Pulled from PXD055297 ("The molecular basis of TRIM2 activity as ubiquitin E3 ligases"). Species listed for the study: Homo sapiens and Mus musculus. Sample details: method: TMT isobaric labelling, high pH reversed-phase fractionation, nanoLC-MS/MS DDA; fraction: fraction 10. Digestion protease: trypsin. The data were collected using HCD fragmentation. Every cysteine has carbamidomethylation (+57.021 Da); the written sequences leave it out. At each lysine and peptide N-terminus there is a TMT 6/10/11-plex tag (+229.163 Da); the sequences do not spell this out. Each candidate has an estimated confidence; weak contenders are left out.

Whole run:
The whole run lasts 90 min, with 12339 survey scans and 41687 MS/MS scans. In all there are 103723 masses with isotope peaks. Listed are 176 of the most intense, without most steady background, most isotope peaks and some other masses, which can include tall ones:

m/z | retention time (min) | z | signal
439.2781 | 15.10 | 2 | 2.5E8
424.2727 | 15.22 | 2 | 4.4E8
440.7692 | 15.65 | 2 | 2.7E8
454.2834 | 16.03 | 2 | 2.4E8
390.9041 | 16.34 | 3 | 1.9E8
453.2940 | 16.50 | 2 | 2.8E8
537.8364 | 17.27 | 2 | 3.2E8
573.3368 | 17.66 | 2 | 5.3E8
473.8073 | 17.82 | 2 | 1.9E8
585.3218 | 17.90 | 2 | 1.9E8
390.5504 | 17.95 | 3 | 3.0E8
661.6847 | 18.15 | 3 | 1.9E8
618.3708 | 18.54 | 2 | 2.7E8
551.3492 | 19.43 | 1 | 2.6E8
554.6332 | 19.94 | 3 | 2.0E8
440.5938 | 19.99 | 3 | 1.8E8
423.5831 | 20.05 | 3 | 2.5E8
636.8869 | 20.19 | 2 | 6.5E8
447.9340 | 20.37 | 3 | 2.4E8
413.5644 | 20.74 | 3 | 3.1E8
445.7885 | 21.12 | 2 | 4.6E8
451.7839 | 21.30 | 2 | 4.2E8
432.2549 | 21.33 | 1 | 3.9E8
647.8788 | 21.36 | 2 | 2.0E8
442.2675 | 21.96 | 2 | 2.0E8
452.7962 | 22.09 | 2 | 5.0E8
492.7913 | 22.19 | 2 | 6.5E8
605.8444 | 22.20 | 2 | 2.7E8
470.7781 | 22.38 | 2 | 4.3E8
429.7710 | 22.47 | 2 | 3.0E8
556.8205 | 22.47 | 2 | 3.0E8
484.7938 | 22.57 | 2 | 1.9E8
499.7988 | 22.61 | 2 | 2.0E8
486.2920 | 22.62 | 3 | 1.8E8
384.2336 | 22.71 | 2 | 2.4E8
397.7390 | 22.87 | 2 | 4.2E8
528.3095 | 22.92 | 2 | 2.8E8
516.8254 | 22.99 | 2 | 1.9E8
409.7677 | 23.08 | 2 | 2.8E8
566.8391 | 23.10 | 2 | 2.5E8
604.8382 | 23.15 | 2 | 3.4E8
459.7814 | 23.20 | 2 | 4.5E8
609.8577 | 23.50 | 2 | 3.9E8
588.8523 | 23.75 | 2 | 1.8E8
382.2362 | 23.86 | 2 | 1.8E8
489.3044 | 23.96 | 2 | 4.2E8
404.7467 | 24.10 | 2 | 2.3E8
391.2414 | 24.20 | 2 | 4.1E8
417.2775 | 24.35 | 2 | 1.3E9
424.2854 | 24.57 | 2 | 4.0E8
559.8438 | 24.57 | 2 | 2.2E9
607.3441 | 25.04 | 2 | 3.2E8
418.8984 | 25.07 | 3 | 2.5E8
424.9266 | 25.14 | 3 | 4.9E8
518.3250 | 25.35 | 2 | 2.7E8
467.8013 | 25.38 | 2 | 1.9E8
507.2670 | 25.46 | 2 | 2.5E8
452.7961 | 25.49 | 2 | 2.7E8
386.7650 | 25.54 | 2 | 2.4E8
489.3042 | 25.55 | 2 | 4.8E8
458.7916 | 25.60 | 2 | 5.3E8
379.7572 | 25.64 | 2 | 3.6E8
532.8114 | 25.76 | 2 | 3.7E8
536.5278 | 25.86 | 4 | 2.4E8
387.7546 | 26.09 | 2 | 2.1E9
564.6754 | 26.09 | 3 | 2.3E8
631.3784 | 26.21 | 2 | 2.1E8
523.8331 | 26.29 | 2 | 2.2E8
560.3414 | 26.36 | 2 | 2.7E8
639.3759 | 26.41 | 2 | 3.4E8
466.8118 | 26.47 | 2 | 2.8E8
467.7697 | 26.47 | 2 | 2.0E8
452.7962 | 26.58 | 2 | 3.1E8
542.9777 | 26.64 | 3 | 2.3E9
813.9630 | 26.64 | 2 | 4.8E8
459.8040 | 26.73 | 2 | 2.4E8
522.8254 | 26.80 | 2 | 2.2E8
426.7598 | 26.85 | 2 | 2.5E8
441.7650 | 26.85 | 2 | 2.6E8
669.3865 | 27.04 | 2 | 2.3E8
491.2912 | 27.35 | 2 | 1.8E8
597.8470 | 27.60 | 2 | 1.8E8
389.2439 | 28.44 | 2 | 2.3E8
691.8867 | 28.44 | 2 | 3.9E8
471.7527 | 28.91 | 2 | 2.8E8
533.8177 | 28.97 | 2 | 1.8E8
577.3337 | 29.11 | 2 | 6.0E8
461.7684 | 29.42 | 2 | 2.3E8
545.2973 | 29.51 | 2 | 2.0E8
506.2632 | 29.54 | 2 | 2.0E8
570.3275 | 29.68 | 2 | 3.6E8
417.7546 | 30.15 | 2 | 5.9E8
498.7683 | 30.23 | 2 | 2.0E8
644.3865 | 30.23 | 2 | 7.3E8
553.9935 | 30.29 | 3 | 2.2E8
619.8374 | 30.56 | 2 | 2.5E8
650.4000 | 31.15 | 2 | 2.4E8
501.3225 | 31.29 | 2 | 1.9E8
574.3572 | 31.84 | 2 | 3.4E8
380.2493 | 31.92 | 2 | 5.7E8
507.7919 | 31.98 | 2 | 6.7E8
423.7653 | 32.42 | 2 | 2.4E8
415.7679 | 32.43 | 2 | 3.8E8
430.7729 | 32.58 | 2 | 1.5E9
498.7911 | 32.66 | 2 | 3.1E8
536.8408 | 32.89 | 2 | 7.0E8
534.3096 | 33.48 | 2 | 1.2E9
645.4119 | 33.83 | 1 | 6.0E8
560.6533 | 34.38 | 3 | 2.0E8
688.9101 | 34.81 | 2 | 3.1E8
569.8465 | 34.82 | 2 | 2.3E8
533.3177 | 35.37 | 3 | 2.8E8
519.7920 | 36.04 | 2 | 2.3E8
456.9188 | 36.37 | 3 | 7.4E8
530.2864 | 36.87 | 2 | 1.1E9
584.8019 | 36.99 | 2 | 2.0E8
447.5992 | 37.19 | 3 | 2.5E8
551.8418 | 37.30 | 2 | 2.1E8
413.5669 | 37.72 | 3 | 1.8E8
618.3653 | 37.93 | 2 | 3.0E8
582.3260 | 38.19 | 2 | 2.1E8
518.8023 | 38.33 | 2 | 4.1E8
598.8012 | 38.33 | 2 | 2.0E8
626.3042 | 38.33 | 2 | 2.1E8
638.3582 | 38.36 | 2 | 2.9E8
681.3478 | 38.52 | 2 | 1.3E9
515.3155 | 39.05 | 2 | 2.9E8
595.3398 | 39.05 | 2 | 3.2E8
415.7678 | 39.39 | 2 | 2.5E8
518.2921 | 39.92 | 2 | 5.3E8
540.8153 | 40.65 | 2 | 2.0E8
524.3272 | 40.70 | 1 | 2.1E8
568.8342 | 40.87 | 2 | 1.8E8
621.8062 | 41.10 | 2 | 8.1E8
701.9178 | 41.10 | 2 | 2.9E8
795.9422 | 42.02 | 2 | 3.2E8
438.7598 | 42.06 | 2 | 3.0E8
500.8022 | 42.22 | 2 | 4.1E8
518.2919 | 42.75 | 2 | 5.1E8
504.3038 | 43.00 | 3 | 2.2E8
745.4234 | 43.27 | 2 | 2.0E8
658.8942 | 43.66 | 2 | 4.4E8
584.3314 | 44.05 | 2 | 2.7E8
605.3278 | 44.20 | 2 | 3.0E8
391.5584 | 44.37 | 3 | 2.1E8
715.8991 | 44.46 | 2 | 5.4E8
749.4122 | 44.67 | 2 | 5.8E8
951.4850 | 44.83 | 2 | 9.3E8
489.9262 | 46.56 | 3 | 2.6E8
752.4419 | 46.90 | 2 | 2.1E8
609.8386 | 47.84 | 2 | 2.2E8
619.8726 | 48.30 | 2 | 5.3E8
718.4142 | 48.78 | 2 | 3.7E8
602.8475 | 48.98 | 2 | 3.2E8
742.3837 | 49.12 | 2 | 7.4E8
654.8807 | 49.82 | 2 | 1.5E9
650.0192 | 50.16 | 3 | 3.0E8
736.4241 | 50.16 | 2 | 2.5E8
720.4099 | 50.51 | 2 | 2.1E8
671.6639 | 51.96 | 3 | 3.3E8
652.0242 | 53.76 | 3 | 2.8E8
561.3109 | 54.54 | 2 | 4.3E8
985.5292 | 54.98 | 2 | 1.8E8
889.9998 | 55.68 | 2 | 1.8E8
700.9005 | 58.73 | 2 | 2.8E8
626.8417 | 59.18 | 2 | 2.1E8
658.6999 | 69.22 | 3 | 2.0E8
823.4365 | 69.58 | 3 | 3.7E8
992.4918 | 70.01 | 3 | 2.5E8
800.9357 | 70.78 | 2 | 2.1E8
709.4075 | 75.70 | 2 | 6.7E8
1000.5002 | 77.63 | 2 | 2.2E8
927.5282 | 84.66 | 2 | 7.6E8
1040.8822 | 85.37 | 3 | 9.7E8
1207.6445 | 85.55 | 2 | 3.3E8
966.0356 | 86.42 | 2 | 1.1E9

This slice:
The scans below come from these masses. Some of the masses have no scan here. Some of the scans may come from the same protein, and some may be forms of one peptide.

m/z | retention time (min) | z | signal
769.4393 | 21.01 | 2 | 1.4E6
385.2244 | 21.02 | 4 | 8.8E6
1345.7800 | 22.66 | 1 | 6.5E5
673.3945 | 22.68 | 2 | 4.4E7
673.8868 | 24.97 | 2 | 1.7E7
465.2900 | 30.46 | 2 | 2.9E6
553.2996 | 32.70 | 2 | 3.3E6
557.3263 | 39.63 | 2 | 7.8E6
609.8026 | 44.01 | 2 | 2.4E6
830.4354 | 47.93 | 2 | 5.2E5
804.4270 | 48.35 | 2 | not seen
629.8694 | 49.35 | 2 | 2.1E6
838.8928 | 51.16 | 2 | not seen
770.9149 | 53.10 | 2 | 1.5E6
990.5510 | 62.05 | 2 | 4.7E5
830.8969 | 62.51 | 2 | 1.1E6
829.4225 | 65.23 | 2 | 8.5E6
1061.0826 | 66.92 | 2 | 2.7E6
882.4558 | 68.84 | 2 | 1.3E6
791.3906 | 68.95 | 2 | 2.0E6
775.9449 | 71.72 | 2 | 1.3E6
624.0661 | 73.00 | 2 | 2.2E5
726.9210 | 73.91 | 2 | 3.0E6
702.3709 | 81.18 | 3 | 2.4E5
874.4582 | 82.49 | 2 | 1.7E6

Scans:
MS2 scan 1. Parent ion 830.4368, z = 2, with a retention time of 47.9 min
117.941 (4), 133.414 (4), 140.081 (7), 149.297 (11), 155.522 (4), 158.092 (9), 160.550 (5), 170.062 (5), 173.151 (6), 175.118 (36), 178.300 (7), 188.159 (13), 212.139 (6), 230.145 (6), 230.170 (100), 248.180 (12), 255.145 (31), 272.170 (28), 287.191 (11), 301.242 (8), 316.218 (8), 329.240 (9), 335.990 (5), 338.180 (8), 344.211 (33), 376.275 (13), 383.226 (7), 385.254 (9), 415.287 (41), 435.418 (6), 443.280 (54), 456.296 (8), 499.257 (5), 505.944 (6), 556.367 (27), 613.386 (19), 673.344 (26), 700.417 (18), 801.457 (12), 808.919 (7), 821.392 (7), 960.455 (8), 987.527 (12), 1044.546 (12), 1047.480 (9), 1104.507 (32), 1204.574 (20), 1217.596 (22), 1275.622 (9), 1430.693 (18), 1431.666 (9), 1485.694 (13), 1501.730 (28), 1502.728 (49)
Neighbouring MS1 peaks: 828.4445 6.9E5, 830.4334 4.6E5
Marked peaks:
y1	175.118
y2	272.170
y3	385.254
y4	456.296
y6	673.344
y9	960.455
y10	1047.480
y11	1104.507
y12	1217.596
b1	287.191
b2	344.211
b3	443.280
b4	556.367
b5	613.386
b6	700.417
b7	801.457
b9	987.527
b10	1044.546
b11	1204.574
b12	1275.622
y1-NH3	158.092
y2-NH3	255.145
a2	316.218
a3	415.287
tag ion	230.170
Suggested sequence: GGVLGSTGEGCALPR (99%)

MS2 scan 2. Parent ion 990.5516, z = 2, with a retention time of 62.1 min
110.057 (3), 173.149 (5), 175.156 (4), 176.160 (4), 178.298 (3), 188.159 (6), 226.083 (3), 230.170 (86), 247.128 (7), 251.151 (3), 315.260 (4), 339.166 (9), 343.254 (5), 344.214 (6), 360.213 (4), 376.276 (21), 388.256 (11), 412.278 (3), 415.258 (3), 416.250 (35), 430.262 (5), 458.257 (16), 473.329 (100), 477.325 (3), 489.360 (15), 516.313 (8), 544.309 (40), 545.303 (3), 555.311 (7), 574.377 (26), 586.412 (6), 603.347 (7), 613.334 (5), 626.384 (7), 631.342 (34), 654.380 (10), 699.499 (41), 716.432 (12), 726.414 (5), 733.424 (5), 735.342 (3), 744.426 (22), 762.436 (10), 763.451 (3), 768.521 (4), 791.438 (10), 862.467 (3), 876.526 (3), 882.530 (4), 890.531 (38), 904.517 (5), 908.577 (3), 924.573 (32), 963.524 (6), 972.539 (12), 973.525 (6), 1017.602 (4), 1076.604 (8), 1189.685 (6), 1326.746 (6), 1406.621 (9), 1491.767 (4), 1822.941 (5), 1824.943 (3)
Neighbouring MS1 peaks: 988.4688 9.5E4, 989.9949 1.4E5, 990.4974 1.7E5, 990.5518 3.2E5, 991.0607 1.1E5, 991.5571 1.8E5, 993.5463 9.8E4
Marked peaks:
y1	376.276
y2	489.360
y4	733.424
y5	862.467
y6	963.524
y7	1076.604
y8	1189.685
y9	1326.746
b1	344.214
b2	458.257
b3	555.311
b4	654.380
b5	791.438
b6	904.517
b7	1017.602
b11	1491.767
a2	430.262
a4	626.384
a6	876.526
tag ion	230.170
Suggested sequence: NNPVHLITEEDLK (90%)

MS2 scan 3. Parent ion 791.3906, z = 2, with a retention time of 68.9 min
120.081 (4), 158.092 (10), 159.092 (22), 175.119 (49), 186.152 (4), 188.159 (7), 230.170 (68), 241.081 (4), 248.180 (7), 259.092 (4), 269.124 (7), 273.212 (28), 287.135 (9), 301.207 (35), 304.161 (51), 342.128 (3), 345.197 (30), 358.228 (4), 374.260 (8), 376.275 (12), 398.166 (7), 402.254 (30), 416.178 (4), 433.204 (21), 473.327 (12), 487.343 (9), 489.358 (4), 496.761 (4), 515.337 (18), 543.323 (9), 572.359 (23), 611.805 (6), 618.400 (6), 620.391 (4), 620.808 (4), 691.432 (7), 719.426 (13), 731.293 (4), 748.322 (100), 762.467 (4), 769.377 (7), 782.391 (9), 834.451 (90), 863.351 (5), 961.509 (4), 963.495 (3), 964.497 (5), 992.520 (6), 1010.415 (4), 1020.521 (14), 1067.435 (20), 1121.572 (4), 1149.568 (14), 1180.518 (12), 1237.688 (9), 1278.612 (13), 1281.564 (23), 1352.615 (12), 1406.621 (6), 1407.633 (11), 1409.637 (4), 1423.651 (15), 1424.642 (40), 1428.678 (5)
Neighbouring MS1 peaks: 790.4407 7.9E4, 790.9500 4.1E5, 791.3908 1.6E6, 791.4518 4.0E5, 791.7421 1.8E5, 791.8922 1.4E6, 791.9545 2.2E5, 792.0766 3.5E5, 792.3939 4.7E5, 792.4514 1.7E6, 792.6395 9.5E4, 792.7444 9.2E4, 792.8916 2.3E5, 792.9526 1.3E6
Marked peaks:
y1	175.119
y2	304.161
y3	433.204
y5	748.322
y6	863.351
y7	1010.415
y8	1067.435
y9	1180.518
y10	1281.564
b1	301.207
b2	402.254
b3	515.337
b4	572.359
b5	719.426
b6	834.451
b7	1020.521
b8	1149.568
b9	1278.612
y1-NH3	158.092
y2-NH3	287.135
y3-NH3	416.178
y5-NH3	731.293
a1	273.212
a2	374.260
a3	487.343
a5	691.432
a8	1121.572
prec-H2O²⁺	782.391
int(EE-H2O)	241.081
int(EE)	259.092
imm(F)	120.081
imm(W)	159.092
tag ion	230.170
Suggested sequence: ATLGFDWEEER (99%)

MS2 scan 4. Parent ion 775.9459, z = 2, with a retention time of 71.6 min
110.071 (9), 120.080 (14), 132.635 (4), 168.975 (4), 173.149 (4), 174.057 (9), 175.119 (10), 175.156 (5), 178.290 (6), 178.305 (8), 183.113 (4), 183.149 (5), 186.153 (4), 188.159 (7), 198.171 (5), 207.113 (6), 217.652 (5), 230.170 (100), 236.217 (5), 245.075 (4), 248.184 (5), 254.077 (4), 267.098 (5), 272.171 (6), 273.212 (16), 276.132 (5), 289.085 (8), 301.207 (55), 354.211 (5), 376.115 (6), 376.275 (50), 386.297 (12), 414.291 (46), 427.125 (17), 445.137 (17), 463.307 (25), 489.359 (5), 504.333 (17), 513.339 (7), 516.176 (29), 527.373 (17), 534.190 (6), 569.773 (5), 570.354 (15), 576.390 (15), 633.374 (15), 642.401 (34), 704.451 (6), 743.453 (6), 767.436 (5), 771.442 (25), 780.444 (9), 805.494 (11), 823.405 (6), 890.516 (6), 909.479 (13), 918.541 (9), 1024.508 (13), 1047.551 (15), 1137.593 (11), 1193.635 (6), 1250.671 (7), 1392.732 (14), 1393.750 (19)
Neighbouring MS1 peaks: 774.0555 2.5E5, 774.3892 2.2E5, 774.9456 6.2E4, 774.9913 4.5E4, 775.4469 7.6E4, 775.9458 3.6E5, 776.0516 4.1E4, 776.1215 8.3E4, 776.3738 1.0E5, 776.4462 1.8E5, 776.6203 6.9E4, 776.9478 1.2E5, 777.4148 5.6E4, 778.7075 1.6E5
Marked peaks:
y1	376.275
y2	504.333
y3	633.374
y4	780.444
y5	909.479
y6	1024.508
y7	1137.593
y8	1250.671
b1	301.207
b2	414.291
b3	527.373
b4	642.401
b5	771.442
b7	1047.551
a1	273.212
a2	386.297
prec-NH3²⁺	767.436
int(DE)	245.075
imm(F)	120.080
tag ion	230.170
Suggested sequence: AIIDEFEQK (99%)

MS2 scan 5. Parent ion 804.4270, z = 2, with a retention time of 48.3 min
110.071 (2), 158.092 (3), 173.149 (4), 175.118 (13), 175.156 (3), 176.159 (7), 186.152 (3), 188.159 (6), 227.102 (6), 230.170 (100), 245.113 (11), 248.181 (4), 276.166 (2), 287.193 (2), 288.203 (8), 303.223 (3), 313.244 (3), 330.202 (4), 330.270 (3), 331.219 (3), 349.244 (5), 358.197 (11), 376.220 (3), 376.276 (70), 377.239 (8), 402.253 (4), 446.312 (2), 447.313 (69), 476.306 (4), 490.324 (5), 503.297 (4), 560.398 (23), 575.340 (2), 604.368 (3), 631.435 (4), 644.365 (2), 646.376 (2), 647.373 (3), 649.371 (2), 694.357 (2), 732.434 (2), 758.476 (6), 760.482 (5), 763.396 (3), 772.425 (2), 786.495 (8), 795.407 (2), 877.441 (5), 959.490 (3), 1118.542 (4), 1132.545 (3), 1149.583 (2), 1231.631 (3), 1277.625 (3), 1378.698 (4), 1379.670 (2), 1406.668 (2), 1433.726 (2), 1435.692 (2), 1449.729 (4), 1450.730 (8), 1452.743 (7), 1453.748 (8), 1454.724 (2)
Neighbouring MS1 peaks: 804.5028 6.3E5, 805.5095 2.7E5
Marked peaks:
y1	175.118
y2	288.203
y9	1118.542
y10	1231.631
b1	377.239
b2	490.324
b3	604.368
b4	732.434
b10	1433.726
y1-NH3	158.092
a1	349.244
tag ion	230.170
Suggested sequence: FINQTQTEEIR (90%)

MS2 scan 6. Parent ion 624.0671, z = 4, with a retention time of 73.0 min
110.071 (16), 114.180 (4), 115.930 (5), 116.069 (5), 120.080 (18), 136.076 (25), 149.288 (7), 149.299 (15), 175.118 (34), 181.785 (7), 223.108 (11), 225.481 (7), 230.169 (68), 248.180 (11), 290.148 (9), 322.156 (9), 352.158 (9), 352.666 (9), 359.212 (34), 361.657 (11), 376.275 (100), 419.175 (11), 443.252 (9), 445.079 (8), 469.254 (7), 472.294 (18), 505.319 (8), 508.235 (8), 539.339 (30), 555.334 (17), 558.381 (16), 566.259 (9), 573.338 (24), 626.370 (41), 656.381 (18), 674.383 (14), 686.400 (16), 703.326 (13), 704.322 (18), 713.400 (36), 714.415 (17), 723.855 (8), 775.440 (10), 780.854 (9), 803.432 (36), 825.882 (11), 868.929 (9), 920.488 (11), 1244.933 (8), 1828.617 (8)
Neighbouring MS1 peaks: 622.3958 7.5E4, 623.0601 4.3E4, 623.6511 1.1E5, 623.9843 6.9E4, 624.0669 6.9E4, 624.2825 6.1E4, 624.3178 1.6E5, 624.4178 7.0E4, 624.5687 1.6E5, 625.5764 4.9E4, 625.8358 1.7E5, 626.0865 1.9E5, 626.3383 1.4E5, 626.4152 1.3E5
Marked peaks: no assignments
Suggested sequence: unknown

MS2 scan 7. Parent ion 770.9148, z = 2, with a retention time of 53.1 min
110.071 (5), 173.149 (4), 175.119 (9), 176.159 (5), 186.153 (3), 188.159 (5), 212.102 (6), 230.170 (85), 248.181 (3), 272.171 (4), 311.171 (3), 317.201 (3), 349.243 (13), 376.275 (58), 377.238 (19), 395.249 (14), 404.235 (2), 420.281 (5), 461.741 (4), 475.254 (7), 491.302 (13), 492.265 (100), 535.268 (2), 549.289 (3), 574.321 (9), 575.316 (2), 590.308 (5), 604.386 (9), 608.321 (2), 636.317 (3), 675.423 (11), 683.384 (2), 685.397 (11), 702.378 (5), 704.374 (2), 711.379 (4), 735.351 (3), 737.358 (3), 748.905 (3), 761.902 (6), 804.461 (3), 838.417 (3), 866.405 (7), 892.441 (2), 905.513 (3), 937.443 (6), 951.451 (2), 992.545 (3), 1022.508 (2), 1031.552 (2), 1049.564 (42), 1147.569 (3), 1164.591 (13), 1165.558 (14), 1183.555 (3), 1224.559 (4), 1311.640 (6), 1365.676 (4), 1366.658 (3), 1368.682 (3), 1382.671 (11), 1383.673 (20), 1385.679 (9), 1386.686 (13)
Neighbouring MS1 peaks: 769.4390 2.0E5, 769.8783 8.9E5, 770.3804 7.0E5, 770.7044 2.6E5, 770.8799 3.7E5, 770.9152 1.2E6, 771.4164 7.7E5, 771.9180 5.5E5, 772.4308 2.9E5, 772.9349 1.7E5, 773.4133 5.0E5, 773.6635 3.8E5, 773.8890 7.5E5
Marked peaks:
y1	376.275
y2	491.302
y3	604.386
y4	675.423
y5	804.461
y6	905.513
y7	992.545
y8	1049.564
y9	1164.591
b1	377.238
b2	492.265
b3	549.289
b4	636.317
b5	737.358
b6	866.405
b7	937.443
b9	1165.558
y8-H2O	1031.552
a1	349.243
a4	608.321
a6	838.417
prec-H2O²⁺	761.902
tag ion	230.170
Suggested sequence: FN[Deamidated]GSTEALDK (99%)

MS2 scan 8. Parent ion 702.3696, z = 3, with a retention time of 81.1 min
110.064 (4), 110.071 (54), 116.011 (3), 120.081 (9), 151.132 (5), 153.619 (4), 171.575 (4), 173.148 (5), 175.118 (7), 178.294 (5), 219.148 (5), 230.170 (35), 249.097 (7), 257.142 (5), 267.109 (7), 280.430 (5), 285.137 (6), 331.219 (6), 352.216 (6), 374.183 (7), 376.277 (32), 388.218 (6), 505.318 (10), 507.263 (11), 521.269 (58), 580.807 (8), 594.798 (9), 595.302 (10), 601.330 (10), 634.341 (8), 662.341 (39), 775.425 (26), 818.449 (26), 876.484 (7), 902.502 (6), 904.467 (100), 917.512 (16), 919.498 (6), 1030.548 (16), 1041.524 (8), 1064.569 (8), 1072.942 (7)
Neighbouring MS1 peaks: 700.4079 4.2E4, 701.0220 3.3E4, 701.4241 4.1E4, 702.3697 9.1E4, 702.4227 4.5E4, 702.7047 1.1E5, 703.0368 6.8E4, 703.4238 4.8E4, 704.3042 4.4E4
Marked peaks:
y1	376.277
y2	505.318
y4²⁺	352.216
y5	818.449
y6	917.512
y7	1064.569
y8²⁺	601.330
b1	331.219
b4	662.341
b5	775.425
b6	904.467
b7	1041.524
b7²⁺	521.269
b8²⁺	594.798
a4	634.341
int(EH-H2O)	249.097
int(HF-CO)	257.142
int(EH)	267.109
int(HF)	285.137
imm(H)	110.071
imm(F)	120.081
tag ion	230.170
b8²⁺ isotope	595.302
Suggested sequence: TMAEIEHFVDPTEK (99%)

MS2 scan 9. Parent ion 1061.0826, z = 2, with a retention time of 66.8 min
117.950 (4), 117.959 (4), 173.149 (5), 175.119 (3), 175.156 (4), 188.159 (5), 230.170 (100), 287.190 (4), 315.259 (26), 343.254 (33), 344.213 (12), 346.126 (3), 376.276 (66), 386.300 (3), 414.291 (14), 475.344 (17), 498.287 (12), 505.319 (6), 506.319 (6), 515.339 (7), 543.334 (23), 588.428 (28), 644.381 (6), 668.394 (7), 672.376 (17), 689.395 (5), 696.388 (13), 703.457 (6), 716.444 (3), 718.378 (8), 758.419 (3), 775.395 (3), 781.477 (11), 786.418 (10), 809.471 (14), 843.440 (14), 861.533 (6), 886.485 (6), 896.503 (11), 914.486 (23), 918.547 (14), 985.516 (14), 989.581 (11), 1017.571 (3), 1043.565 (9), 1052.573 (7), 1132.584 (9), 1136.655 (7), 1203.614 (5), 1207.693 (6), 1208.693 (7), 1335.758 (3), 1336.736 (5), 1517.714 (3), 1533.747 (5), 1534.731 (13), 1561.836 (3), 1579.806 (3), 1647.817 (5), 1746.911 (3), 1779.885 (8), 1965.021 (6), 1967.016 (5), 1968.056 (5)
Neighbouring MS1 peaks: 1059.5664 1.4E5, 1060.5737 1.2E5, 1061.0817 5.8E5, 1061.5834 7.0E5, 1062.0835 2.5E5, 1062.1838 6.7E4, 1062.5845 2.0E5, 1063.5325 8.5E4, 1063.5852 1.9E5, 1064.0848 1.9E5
Marked peaks:
y1	376.276
y2	475.344
y3	588.428
y4	703.457
y6	861.533
y7	918.547
y8	989.581
y9	1136.655
y10	1207.693
y12	1335.758
b1	343.254
b2	414.291
b3	543.334
b4	672.376
b5	786.418
b6	843.440
b7	914.486
b8	985.516
b9	1132.584
b10	1203.614
b14	1533.747
a1	315.259
a2	386.300
a3	515.339
a4	644.381
a7	886.485
prec-NH3²⁺	1052.573
tag ion	230.170
y10 isotope	1208.693
Suggested sequence: IAEENGAAFAGGTDLVK (99%)

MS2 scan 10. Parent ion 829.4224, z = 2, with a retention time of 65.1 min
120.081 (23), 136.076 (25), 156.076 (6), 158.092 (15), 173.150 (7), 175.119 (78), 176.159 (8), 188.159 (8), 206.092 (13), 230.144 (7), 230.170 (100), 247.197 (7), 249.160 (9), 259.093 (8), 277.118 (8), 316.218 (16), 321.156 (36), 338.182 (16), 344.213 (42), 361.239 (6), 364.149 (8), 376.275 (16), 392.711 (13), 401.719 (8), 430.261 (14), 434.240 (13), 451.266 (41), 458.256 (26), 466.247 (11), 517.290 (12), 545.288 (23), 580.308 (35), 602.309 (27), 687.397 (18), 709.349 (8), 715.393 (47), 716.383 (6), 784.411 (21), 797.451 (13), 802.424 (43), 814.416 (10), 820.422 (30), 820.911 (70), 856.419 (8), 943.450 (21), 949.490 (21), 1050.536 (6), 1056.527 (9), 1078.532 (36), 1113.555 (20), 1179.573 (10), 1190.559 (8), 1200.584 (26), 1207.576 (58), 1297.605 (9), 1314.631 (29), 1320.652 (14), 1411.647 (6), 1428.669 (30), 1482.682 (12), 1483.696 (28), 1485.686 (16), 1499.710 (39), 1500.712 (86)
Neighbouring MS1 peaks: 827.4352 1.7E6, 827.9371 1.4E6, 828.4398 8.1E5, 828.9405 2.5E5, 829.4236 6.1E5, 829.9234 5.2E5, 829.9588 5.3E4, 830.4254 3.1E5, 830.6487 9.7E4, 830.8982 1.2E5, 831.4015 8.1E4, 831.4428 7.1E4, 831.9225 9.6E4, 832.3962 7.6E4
Marked peaks:
y1	175.119
y2	338.182
y3	451.266
y4	580.308
y5	709.349
y6	856.419
y7	943.450
y8	1056.527
y9	1113.555
y10	1200.584
y11	1314.631
b1	344.213
b2	458.256
b3	545.288
b4	602.309
b5	715.393
b6	802.424
b7	949.490
b8	1078.532
b9	1207.576
b10	1320.652
y1-NH3	158.092
y2-NH3	321.156
y3-NH3	434.240
y11-NH3	1297.605
b6-H2O	784.411
b9-NH3	1190.559
a1	316.218
a2	430.261
a3	517.290
a5	687.397
a8	1050.536
prec-H2O²⁺	820.422
prec-NH3²⁺	820.911
int(EE)	259.093
int(FE)	277.118
int(SFE)	364.149
imm(F)	120.081
imm(Y)	136.076
tag ion	230.170
Suggested sequence: NNSGLSFEELYR (99%)

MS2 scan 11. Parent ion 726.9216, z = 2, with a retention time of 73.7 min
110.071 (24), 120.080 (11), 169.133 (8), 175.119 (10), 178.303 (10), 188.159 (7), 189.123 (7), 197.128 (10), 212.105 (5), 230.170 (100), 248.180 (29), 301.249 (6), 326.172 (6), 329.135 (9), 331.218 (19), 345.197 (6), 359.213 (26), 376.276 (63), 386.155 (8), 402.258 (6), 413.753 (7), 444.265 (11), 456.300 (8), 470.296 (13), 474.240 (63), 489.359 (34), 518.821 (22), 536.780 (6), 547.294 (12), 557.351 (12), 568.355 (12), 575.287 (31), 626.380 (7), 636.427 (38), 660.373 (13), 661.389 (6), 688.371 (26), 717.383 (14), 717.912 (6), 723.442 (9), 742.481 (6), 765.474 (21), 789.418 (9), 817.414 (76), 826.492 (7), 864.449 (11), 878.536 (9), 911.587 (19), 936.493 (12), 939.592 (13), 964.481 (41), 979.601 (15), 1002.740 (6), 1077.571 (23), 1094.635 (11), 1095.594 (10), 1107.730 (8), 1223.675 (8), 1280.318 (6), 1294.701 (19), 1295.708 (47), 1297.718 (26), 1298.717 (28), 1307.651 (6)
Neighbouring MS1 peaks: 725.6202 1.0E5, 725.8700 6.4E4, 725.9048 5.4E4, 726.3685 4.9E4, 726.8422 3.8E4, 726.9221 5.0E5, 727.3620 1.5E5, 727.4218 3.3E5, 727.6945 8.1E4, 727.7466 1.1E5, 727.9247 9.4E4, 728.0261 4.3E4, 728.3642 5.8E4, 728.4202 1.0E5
Marked peaks:
y1	376.276
y2	489.359
y3	636.427
y4	765.474
y6	979.601
y7	1094.635
b1	359.213
b2	474.240
b3	575.287
b4	688.371
b5	817.414
b6	964.481
b7	1077.571
a1	331.218
a3	547.294
a4	660.373
a5	789.418
a6	936.493
prec-H2O²⁺	717.912
imm(F)	120.080
tag ion	230.170
Suggested sequence: EDTLEFLK (99%)

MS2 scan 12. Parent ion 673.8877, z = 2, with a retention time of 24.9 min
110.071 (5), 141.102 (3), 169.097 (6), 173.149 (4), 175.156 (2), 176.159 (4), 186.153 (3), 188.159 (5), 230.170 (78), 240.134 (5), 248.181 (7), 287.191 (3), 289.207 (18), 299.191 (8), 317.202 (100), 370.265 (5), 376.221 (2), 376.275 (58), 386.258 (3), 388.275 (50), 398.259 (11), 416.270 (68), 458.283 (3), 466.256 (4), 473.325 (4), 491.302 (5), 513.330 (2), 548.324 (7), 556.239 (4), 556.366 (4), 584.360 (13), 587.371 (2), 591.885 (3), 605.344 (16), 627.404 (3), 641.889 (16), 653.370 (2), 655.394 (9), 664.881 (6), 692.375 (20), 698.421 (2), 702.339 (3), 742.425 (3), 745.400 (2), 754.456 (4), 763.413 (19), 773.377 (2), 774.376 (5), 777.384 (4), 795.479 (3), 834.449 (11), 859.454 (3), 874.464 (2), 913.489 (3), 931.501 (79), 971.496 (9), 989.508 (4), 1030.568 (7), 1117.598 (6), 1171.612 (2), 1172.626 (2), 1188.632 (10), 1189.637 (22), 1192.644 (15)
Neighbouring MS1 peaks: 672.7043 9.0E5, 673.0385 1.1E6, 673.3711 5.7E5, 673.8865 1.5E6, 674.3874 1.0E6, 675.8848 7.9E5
Marked peaks:
y1	376.275
y2	491.302
y3	548.324
y4	605.344
y5	692.375
y6	763.413
y7	834.449
y8	931.501
y8²⁺	466.256
y9	1030.568
b1	317.202
b2	416.270
b4	584.360
b5	655.394
b6	742.425
b9	971.496
y6-H2O	745.400
y8-H2O	913.489
b2-H2O	398.259
a1	289.207
a2	388.275
a4	556.366
a5	627.404
prec-H2O²⁺	664.881
int(PA-CO)	141.102
int(PA)	169.097
int(PAA)	240.134
tag ion	230.170
Suggested sequence: SVPAASGGDK (99%)

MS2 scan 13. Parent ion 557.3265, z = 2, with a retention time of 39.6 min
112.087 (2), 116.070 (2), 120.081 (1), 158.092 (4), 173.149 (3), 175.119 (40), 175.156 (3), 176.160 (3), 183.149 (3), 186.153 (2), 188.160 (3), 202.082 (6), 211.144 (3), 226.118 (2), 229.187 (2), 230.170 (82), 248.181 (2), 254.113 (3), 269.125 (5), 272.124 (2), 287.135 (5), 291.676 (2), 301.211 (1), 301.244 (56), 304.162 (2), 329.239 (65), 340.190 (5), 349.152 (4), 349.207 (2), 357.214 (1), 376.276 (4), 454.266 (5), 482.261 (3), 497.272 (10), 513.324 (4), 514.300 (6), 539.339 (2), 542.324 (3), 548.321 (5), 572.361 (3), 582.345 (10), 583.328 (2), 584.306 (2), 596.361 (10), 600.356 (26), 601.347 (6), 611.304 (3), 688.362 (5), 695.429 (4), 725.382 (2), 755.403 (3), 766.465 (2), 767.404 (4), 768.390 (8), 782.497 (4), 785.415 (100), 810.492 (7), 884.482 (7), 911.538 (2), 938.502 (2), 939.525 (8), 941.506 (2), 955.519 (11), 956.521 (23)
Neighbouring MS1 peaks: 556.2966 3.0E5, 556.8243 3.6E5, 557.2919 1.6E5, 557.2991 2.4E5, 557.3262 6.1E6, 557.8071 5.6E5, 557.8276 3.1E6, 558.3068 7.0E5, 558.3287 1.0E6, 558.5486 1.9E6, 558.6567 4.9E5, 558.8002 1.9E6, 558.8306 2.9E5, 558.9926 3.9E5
Marked peaks:
y1	175.119
y2	304.162
y4	514.300
y6	688.362
y7	785.415
b1	329.239
b3	513.324
b4	600.356
b6	810.492
y1-NH3	158.092
y2-NH3	287.135
y4-NH3	497.272
y5-NH3	584.306
y7-H2O	767.404
y7-NH3	768.390
b4-H2O	582.345
a1	301.244
a4	572.361
a6	782.497
prec-H2O²⁺	548.321
int(PL-CO)	183.149
int(PL)	211.144
int(PSS-H2O)	254.113
int(PSS)	272.124
int(PSSPL)	482.261
int(PSSPLE)	611.304
imm(R-NH3)	112.087
tag ion	230.170
Suggested sequence: VPSSPLER (99%)

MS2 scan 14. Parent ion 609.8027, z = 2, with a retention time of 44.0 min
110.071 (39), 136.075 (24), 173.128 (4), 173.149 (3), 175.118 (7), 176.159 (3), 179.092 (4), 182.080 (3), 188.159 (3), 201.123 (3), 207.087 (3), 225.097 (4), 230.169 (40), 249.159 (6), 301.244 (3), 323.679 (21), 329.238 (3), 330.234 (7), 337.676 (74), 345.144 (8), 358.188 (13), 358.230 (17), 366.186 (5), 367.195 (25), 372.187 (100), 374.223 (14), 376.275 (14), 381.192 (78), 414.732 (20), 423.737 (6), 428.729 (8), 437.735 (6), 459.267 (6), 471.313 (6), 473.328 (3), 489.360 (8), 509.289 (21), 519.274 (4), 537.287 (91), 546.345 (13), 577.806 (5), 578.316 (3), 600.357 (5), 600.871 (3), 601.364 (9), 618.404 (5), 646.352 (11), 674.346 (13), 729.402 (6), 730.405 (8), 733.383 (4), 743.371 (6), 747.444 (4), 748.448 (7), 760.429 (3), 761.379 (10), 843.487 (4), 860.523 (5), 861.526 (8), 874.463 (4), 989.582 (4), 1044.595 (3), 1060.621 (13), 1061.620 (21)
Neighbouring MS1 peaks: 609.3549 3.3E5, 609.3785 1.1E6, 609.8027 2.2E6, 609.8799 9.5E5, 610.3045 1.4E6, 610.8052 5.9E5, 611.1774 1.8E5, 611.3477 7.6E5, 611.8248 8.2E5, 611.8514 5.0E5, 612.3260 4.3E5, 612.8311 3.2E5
Marked peaks:
y1	182.080
y2	345.144
b2	374.223
b3	537.287
b4	674.346
b4²⁺	337.676
b5	761.379
b5²⁺	381.192
b6	874.463
b6²⁺	437.735
b5-H2O	743.371
b5-H2O²⁺	372.187
b6-H2O²⁺	428.729
a3	509.289
a4	646.352
a5	733.383
int(SL-CO)	173.128
int(SL)	201.123
int(HS-H2O)	207.087
int(HS)	225.097
imm(H)	110.071
imm(Y)	136.075
tag ion	230.169
Suggested sequence: GSYHSLYY (95%)

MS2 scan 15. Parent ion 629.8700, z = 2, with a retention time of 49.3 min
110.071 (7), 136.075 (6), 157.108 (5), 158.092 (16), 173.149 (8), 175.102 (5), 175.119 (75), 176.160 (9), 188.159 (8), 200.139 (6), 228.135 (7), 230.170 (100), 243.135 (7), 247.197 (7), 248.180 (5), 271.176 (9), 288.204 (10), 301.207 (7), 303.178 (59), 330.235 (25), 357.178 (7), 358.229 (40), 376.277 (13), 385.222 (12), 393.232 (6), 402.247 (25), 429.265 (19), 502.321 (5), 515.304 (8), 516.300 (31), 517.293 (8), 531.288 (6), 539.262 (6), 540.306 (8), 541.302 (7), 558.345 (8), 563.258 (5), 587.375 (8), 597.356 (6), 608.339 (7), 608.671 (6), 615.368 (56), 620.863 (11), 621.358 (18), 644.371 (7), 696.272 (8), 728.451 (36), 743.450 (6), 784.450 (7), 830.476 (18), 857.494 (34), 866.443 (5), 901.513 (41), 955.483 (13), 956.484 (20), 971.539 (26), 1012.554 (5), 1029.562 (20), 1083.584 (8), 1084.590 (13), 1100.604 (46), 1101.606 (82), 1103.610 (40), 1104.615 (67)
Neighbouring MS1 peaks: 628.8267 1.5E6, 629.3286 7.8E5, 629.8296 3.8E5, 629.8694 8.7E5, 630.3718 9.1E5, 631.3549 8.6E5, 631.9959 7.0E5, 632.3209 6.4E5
Marked peaks:
y1	175.119
y2	288.204
y3	402.247
y4	531.288
y5	644.371
y6	743.450
y7	830.476
y8	901.513
b1	358.229
b2	429.265
b3	516.300
b4	615.368
b5	728.451
b6	857.494
b7	971.539
y1-H2O	157.108
y1-NH3	158.092
y2-NH3	271.176
y3-NH3	385.222
b4-H2O	597.356
a1	330.235
a4	587.375
prec-H2O²⁺	620.863
prec-NH3²⁺	621.358
int(NL-CO)	200.139
int(NL)	228.135
int(LE)	243.135
int(LEN)	357.178
tag ion	230.170
Suggested sequence: QASVLENLR (99%)

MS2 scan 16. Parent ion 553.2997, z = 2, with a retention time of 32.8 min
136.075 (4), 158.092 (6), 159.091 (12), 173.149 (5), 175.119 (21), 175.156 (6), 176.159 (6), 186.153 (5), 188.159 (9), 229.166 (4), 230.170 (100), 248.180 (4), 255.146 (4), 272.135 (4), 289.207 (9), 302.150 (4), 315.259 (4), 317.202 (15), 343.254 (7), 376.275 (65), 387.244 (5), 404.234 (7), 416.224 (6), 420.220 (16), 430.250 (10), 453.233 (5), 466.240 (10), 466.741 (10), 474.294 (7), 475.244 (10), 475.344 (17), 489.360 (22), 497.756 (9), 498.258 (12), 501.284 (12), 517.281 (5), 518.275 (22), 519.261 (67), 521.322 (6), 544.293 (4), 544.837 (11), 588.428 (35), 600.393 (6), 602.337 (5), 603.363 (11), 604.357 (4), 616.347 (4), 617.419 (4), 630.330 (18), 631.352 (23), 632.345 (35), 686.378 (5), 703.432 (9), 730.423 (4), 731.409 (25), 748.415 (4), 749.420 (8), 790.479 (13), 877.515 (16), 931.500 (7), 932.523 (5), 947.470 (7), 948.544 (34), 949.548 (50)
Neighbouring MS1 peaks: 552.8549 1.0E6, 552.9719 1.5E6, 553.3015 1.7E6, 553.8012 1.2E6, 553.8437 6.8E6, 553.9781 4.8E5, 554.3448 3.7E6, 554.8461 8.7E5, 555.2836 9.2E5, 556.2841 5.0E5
Marked peaks:
y1	175.119
y3	475.244
b1	317.202
b2	404.234
b3	518.275
b4	631.352
b6	931.500
y1-NH3	158.092
y2-NH3	272.135
a1	289.207
a4	603.363
prec-H2O²⁺	544.293
imm(W)	159.091
tag ion	230.170
Suggested sequence: SSNIWNR (90%)

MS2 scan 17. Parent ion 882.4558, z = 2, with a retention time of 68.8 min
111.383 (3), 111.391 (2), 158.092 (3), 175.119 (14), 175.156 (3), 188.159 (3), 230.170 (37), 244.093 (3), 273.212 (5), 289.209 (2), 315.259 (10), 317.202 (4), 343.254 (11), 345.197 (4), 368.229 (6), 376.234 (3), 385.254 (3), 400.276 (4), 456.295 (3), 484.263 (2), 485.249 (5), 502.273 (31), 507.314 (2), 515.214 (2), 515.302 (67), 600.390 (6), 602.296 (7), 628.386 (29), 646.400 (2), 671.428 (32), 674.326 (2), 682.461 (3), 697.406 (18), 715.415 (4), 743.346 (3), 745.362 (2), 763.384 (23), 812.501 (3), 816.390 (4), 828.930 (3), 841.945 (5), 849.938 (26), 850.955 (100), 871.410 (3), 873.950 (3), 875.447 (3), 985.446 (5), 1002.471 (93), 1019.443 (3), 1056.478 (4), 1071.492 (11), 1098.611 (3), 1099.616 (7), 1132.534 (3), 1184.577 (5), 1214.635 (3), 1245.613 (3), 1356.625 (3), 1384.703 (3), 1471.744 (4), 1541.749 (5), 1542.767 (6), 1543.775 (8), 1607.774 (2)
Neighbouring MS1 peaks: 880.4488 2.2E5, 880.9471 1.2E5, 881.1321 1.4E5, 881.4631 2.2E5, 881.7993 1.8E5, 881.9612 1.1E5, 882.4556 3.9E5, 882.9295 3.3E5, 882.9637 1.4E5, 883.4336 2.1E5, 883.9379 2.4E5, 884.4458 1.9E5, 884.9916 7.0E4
Marked peaks:
y1	175.119
y3	385.254
y4	456.295
y6	682.461
y10	1098.611
b1	317.202
y1-NH3	158.092
y3-NH3	368.229
b4-CH4SO	602.296
a1	289.209
a2	376.234
prec-NH3²⁺	873.950
tag ion	230.170
Suggested sequence: SSM[Oxidation]DSAEELLAPLR (90%)

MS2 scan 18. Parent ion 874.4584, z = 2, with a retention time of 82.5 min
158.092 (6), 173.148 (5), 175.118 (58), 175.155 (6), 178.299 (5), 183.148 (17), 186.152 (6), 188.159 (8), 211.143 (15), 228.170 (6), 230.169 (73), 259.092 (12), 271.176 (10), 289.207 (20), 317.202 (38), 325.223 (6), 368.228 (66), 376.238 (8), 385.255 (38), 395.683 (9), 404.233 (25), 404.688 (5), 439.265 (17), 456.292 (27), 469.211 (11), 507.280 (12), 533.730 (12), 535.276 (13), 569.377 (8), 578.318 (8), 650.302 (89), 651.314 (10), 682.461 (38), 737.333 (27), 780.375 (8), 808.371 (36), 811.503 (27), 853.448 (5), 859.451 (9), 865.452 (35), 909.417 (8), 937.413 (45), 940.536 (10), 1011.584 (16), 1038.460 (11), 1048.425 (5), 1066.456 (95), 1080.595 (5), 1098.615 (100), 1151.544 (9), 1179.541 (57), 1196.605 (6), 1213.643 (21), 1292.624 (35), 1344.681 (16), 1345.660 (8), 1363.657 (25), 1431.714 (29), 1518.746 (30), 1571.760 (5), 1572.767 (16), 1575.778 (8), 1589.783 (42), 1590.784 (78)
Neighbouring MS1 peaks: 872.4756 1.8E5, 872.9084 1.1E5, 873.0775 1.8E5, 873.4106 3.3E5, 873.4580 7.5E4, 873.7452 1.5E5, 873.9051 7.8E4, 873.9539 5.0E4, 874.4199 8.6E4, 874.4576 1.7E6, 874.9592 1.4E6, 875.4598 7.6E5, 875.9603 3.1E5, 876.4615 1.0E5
Against scan 17, this peptide measures about 15.99 Da lighter. The peaks in common include scan 17's b1, y1, y3, y4, y6 and y10.
Marked peaks:
y1	175.118
y3	385.255
y4	456.292
y5	569.377
y6	682.461
y7	811.503
y9	1011.584
y10	1098.615
y11	1213.643
y12	1344.681
y13	1431.714
b1	317.202
b2	404.233
b3	535.276
b4	650.302
b5	737.333
b6	808.371
b7	937.413
b8	1066.456
b9	1179.541
b10	1292.624
b11	1363.657
y1-NH3	158.092
y2-NH3	271.176
y3-NH3	368.228
y4-NH3	439.265
y10-H2O	1080.595
y11-NH3	1196.605
b11-H2O	1345.660
a1	289.207
a2	376.238
a3	507.280
a6	780.375
a7	909.417
a8	1038.460
a9	1151.544
prec-H2O²⁺	865.452
int(PL-CO)	183.148
int(PL)	211.143
int(EE)	259.092
tag ion	230.169
Suggested sequence: SSMDSAEELLAPLR (99%)

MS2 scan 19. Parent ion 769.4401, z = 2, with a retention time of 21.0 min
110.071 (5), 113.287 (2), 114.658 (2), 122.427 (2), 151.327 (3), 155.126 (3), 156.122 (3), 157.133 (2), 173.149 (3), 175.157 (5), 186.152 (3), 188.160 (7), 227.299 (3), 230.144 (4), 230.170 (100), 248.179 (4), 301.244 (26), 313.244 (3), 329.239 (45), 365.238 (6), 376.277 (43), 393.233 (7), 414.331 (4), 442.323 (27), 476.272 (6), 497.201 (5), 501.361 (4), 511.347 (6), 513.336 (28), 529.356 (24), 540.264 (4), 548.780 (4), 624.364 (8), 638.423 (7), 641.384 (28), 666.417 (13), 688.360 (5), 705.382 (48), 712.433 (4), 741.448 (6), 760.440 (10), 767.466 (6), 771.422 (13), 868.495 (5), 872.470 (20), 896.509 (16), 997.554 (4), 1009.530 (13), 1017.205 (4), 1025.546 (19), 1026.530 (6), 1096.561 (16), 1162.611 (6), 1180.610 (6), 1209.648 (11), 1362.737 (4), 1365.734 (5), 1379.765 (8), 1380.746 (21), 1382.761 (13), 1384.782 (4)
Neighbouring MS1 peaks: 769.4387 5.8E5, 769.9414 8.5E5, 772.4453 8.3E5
Marked peaks:
y1	376.277
y2	513.336
y4	771.422
y5	872.470
y6	1009.530
y7	1096.561
y7²⁺	548.780
y8	1209.648
b1	329.239
b2	442.323
b3	529.356
b4	666.417
b5	767.466
b6	896.509
b7	1025.546
b8	1162.611
y3-H2O	624.364
b3-H2O	511.347
a1	301.244
a2	414.331
a3	501.361
a4	638.423
a7	997.554
prec-H2O²⁺	760.440
int(HTEE)	497.201
imm(H)	110.071
tag ion	230.170
Suggested sequence: VLSHTEEHK (99%)

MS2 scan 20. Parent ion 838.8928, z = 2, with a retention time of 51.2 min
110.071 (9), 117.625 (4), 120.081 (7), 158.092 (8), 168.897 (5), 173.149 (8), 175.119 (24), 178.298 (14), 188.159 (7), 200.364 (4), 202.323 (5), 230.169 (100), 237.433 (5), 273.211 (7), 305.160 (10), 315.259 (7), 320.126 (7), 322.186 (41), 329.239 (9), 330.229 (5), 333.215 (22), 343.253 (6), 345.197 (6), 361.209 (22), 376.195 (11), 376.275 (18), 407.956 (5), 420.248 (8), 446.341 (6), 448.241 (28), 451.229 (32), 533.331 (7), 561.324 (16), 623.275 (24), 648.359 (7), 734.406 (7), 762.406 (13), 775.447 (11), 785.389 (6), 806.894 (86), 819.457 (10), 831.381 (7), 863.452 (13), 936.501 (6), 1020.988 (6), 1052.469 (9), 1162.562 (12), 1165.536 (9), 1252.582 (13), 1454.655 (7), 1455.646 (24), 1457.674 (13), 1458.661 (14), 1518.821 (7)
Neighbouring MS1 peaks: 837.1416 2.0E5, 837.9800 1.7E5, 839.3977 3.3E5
Marked peaks:
y1	175.119
y2	322.186
y3	451.229
b1	361.209
b2	448.241
b3	561.324
b4	648.359
b5	762.406
b6	863.452
y1-NH3	158.092
y2-NH3	305.160
y9-CH4SO	1052.469
y11-CH4SO	1252.582
b9-CH4SO	1162.562
a1	333.215
a2	420.248
a3	533.331
a5	734.406
prec-CH4SO²⁺	806.894
imm(F)	120.081
tag ion	230.169
Suggested sequence: MSISNTTM[Oxidation]DEFR (99%)

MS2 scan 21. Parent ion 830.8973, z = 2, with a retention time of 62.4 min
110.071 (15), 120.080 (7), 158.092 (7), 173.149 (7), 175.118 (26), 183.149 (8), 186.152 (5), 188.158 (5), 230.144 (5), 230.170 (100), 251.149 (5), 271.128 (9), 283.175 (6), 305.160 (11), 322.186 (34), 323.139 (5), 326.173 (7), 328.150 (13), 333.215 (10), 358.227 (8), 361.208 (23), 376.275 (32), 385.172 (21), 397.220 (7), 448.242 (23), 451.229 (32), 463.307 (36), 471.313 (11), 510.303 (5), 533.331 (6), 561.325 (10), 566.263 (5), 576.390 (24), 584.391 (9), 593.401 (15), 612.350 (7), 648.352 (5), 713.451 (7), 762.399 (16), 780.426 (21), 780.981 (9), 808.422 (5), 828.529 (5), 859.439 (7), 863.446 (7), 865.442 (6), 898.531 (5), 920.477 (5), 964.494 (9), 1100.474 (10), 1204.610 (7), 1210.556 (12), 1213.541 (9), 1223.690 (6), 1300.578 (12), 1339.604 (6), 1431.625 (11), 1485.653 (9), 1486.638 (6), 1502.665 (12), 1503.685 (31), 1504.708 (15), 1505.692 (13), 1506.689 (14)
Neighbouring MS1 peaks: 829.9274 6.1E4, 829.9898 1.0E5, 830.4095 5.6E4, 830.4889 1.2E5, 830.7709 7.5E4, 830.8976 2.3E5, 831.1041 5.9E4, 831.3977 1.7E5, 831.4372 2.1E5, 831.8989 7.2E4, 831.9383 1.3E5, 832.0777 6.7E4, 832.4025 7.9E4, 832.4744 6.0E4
Compared with scan 20, the neutral mass is about 15.99 Da lighter. The peaks in common include that scan's b2, b3, b4, b5, b6, y1, y2 and y3.
Marked peaks:
y1	175.118
y2	322.186
y3	451.229
y9	1100.474
y10	1213.541
y11	1300.578
b1	361.208
b2	448.242
b3	561.325
b4	648.352
b5	762.399
b6	863.446
b7	964.494
b9	1210.556
b10	1339.604
y1-NH3	158.092
y2-NH3	305.160
a1	333.215
a3	533.331
imm(F)	120.080
tag ion	230.170
Suggested sequence: MSISNTTMDEFR (99%)

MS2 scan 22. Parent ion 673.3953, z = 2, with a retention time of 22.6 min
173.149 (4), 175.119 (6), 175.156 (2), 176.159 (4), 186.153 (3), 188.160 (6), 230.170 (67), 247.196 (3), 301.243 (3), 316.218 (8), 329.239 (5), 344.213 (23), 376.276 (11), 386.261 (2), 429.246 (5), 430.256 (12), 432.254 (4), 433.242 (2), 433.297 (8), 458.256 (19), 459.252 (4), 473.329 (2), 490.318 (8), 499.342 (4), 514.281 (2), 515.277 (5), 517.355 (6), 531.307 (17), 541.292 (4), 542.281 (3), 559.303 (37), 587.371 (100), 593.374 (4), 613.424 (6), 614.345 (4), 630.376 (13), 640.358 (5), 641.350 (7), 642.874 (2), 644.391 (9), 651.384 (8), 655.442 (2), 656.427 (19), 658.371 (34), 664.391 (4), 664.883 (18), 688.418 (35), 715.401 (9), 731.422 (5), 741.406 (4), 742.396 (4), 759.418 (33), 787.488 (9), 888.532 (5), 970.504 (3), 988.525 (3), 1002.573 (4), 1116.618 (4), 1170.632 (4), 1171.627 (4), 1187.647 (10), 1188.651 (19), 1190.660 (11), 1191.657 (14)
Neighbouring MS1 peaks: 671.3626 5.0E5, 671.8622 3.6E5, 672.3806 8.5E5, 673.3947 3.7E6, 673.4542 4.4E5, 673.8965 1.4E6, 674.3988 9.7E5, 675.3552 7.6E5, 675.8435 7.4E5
Marked peaks:
y1	376.276
y2	433.297
y3	490.318
y4	587.371
y5	688.418
y6	787.488
y7	888.532
y8	1002.573
b1	344.213
b2	458.256
b3	559.303
b4	658.371
b5	759.418
b3-H2O	541.292
b3-NH3	542.281
b4-H2O	640.358
b4-NH3	641.350
b5-H2O	741.406
b5-NH3	742.396
a1	316.218
a2	430.256
a3	531.307
a4	630.376
a5	731.422
prec-H2O²⁺	664.391
prec-NH3²⁺	664.883
tag ion	230.170
Suggested sequence: NNTVTPGGK (99%)

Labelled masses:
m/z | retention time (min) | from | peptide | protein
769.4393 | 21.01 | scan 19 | VLSHTEEHK | Hacd2
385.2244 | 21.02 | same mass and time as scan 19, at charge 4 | VLSHTEEHK | Hacd2
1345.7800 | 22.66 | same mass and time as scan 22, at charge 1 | NNTVTPGGK | Rpl35a
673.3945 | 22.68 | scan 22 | NNTVTPGGK | Rpl35a
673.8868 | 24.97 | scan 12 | SVPAASGGDK | Ppp1r9b
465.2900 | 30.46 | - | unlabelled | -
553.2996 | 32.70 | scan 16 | SSNIWNR | Lrp12
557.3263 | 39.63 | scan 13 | VPSSPLER | Ncapd2
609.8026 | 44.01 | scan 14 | GSYHSLYY | Hacd2
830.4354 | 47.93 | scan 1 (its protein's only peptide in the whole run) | GGVLGSTGEGCALPR | Ctu1 (rests on one peptide)
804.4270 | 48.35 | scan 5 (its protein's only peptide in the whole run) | FINQTQTEEIR | Plekhh2 (rests on one peptide)
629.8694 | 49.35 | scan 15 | QASVLENLR | Lrp12
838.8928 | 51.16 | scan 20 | MSISNTTM[Oxidation]DEFR | Cul3
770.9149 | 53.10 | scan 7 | FN[Deamidated]GSTEALDK | Ppp1r9b
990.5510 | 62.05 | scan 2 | NNPVHLITEEDLK | Ufl1
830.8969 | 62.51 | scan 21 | MSISNTTMDEFR | Cul3
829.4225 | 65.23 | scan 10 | NNSGLSFEELYR | Cul3
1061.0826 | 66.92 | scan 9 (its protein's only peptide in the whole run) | IAEENGAAFAGGTDLVK | Mrpl1 (rests on one peptide)
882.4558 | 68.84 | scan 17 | SSM[Oxidation]DSAEELLAPLR | Gars1
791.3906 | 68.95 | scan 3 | ATLGFDWEEER | Ncapd2
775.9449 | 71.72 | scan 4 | AIIDEFEQK | Ncapd2
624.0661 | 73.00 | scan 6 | unlabelled | -
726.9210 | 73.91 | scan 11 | EDTLEFLK | Ncapd2
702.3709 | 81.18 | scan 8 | TMAEIEHFVDPTEK | Gars1
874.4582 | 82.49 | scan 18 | SSMDSAEELLAPLR | Gars1

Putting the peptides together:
- Scans 3, 4, 11 and 13: 4 peptides of Condensin complex subunit 1 (Ncapd2, Q8K2Z4). These scans cover residues 79-86, 156-166, 754-761 and 1270-1278 of its 1392 residues.
- Scans 7 and 12: 2 peptides of Neurabin-2 (Ppp1r9b, Q6R891). These scans cover residues 154-163 and 189-198 of its 817 residues.
- Scans 8, 17 and 18: 2 peptides of Glycine--tRNA ligase (Gars1, Q9CZD3). These scans cover residues 45-58 and 337-350 of its 729 residues.
- Scans 10, 20 and 21: 2 peptides of Cullin-3 (Cul3, Q9JLV5). These scans cover residues 48-59 and 477-488 of its 768 residues.
- Scans 14 and 19: 2 peptides of Very-long-chain (3R)-3-hydroxyacyl-CoA dehydratase 2 (Hacd2, Q9D3B1). These scans cover residues 68-75 and 243-251 of its 254 residues.
- Scans 15 and 16: 2 peptides of Low-density lipoprotein receptor-related protein 12 (Lrp12, Q8BUJ9). These scans cover residues 571-579 and 599-605 of its 858 residues.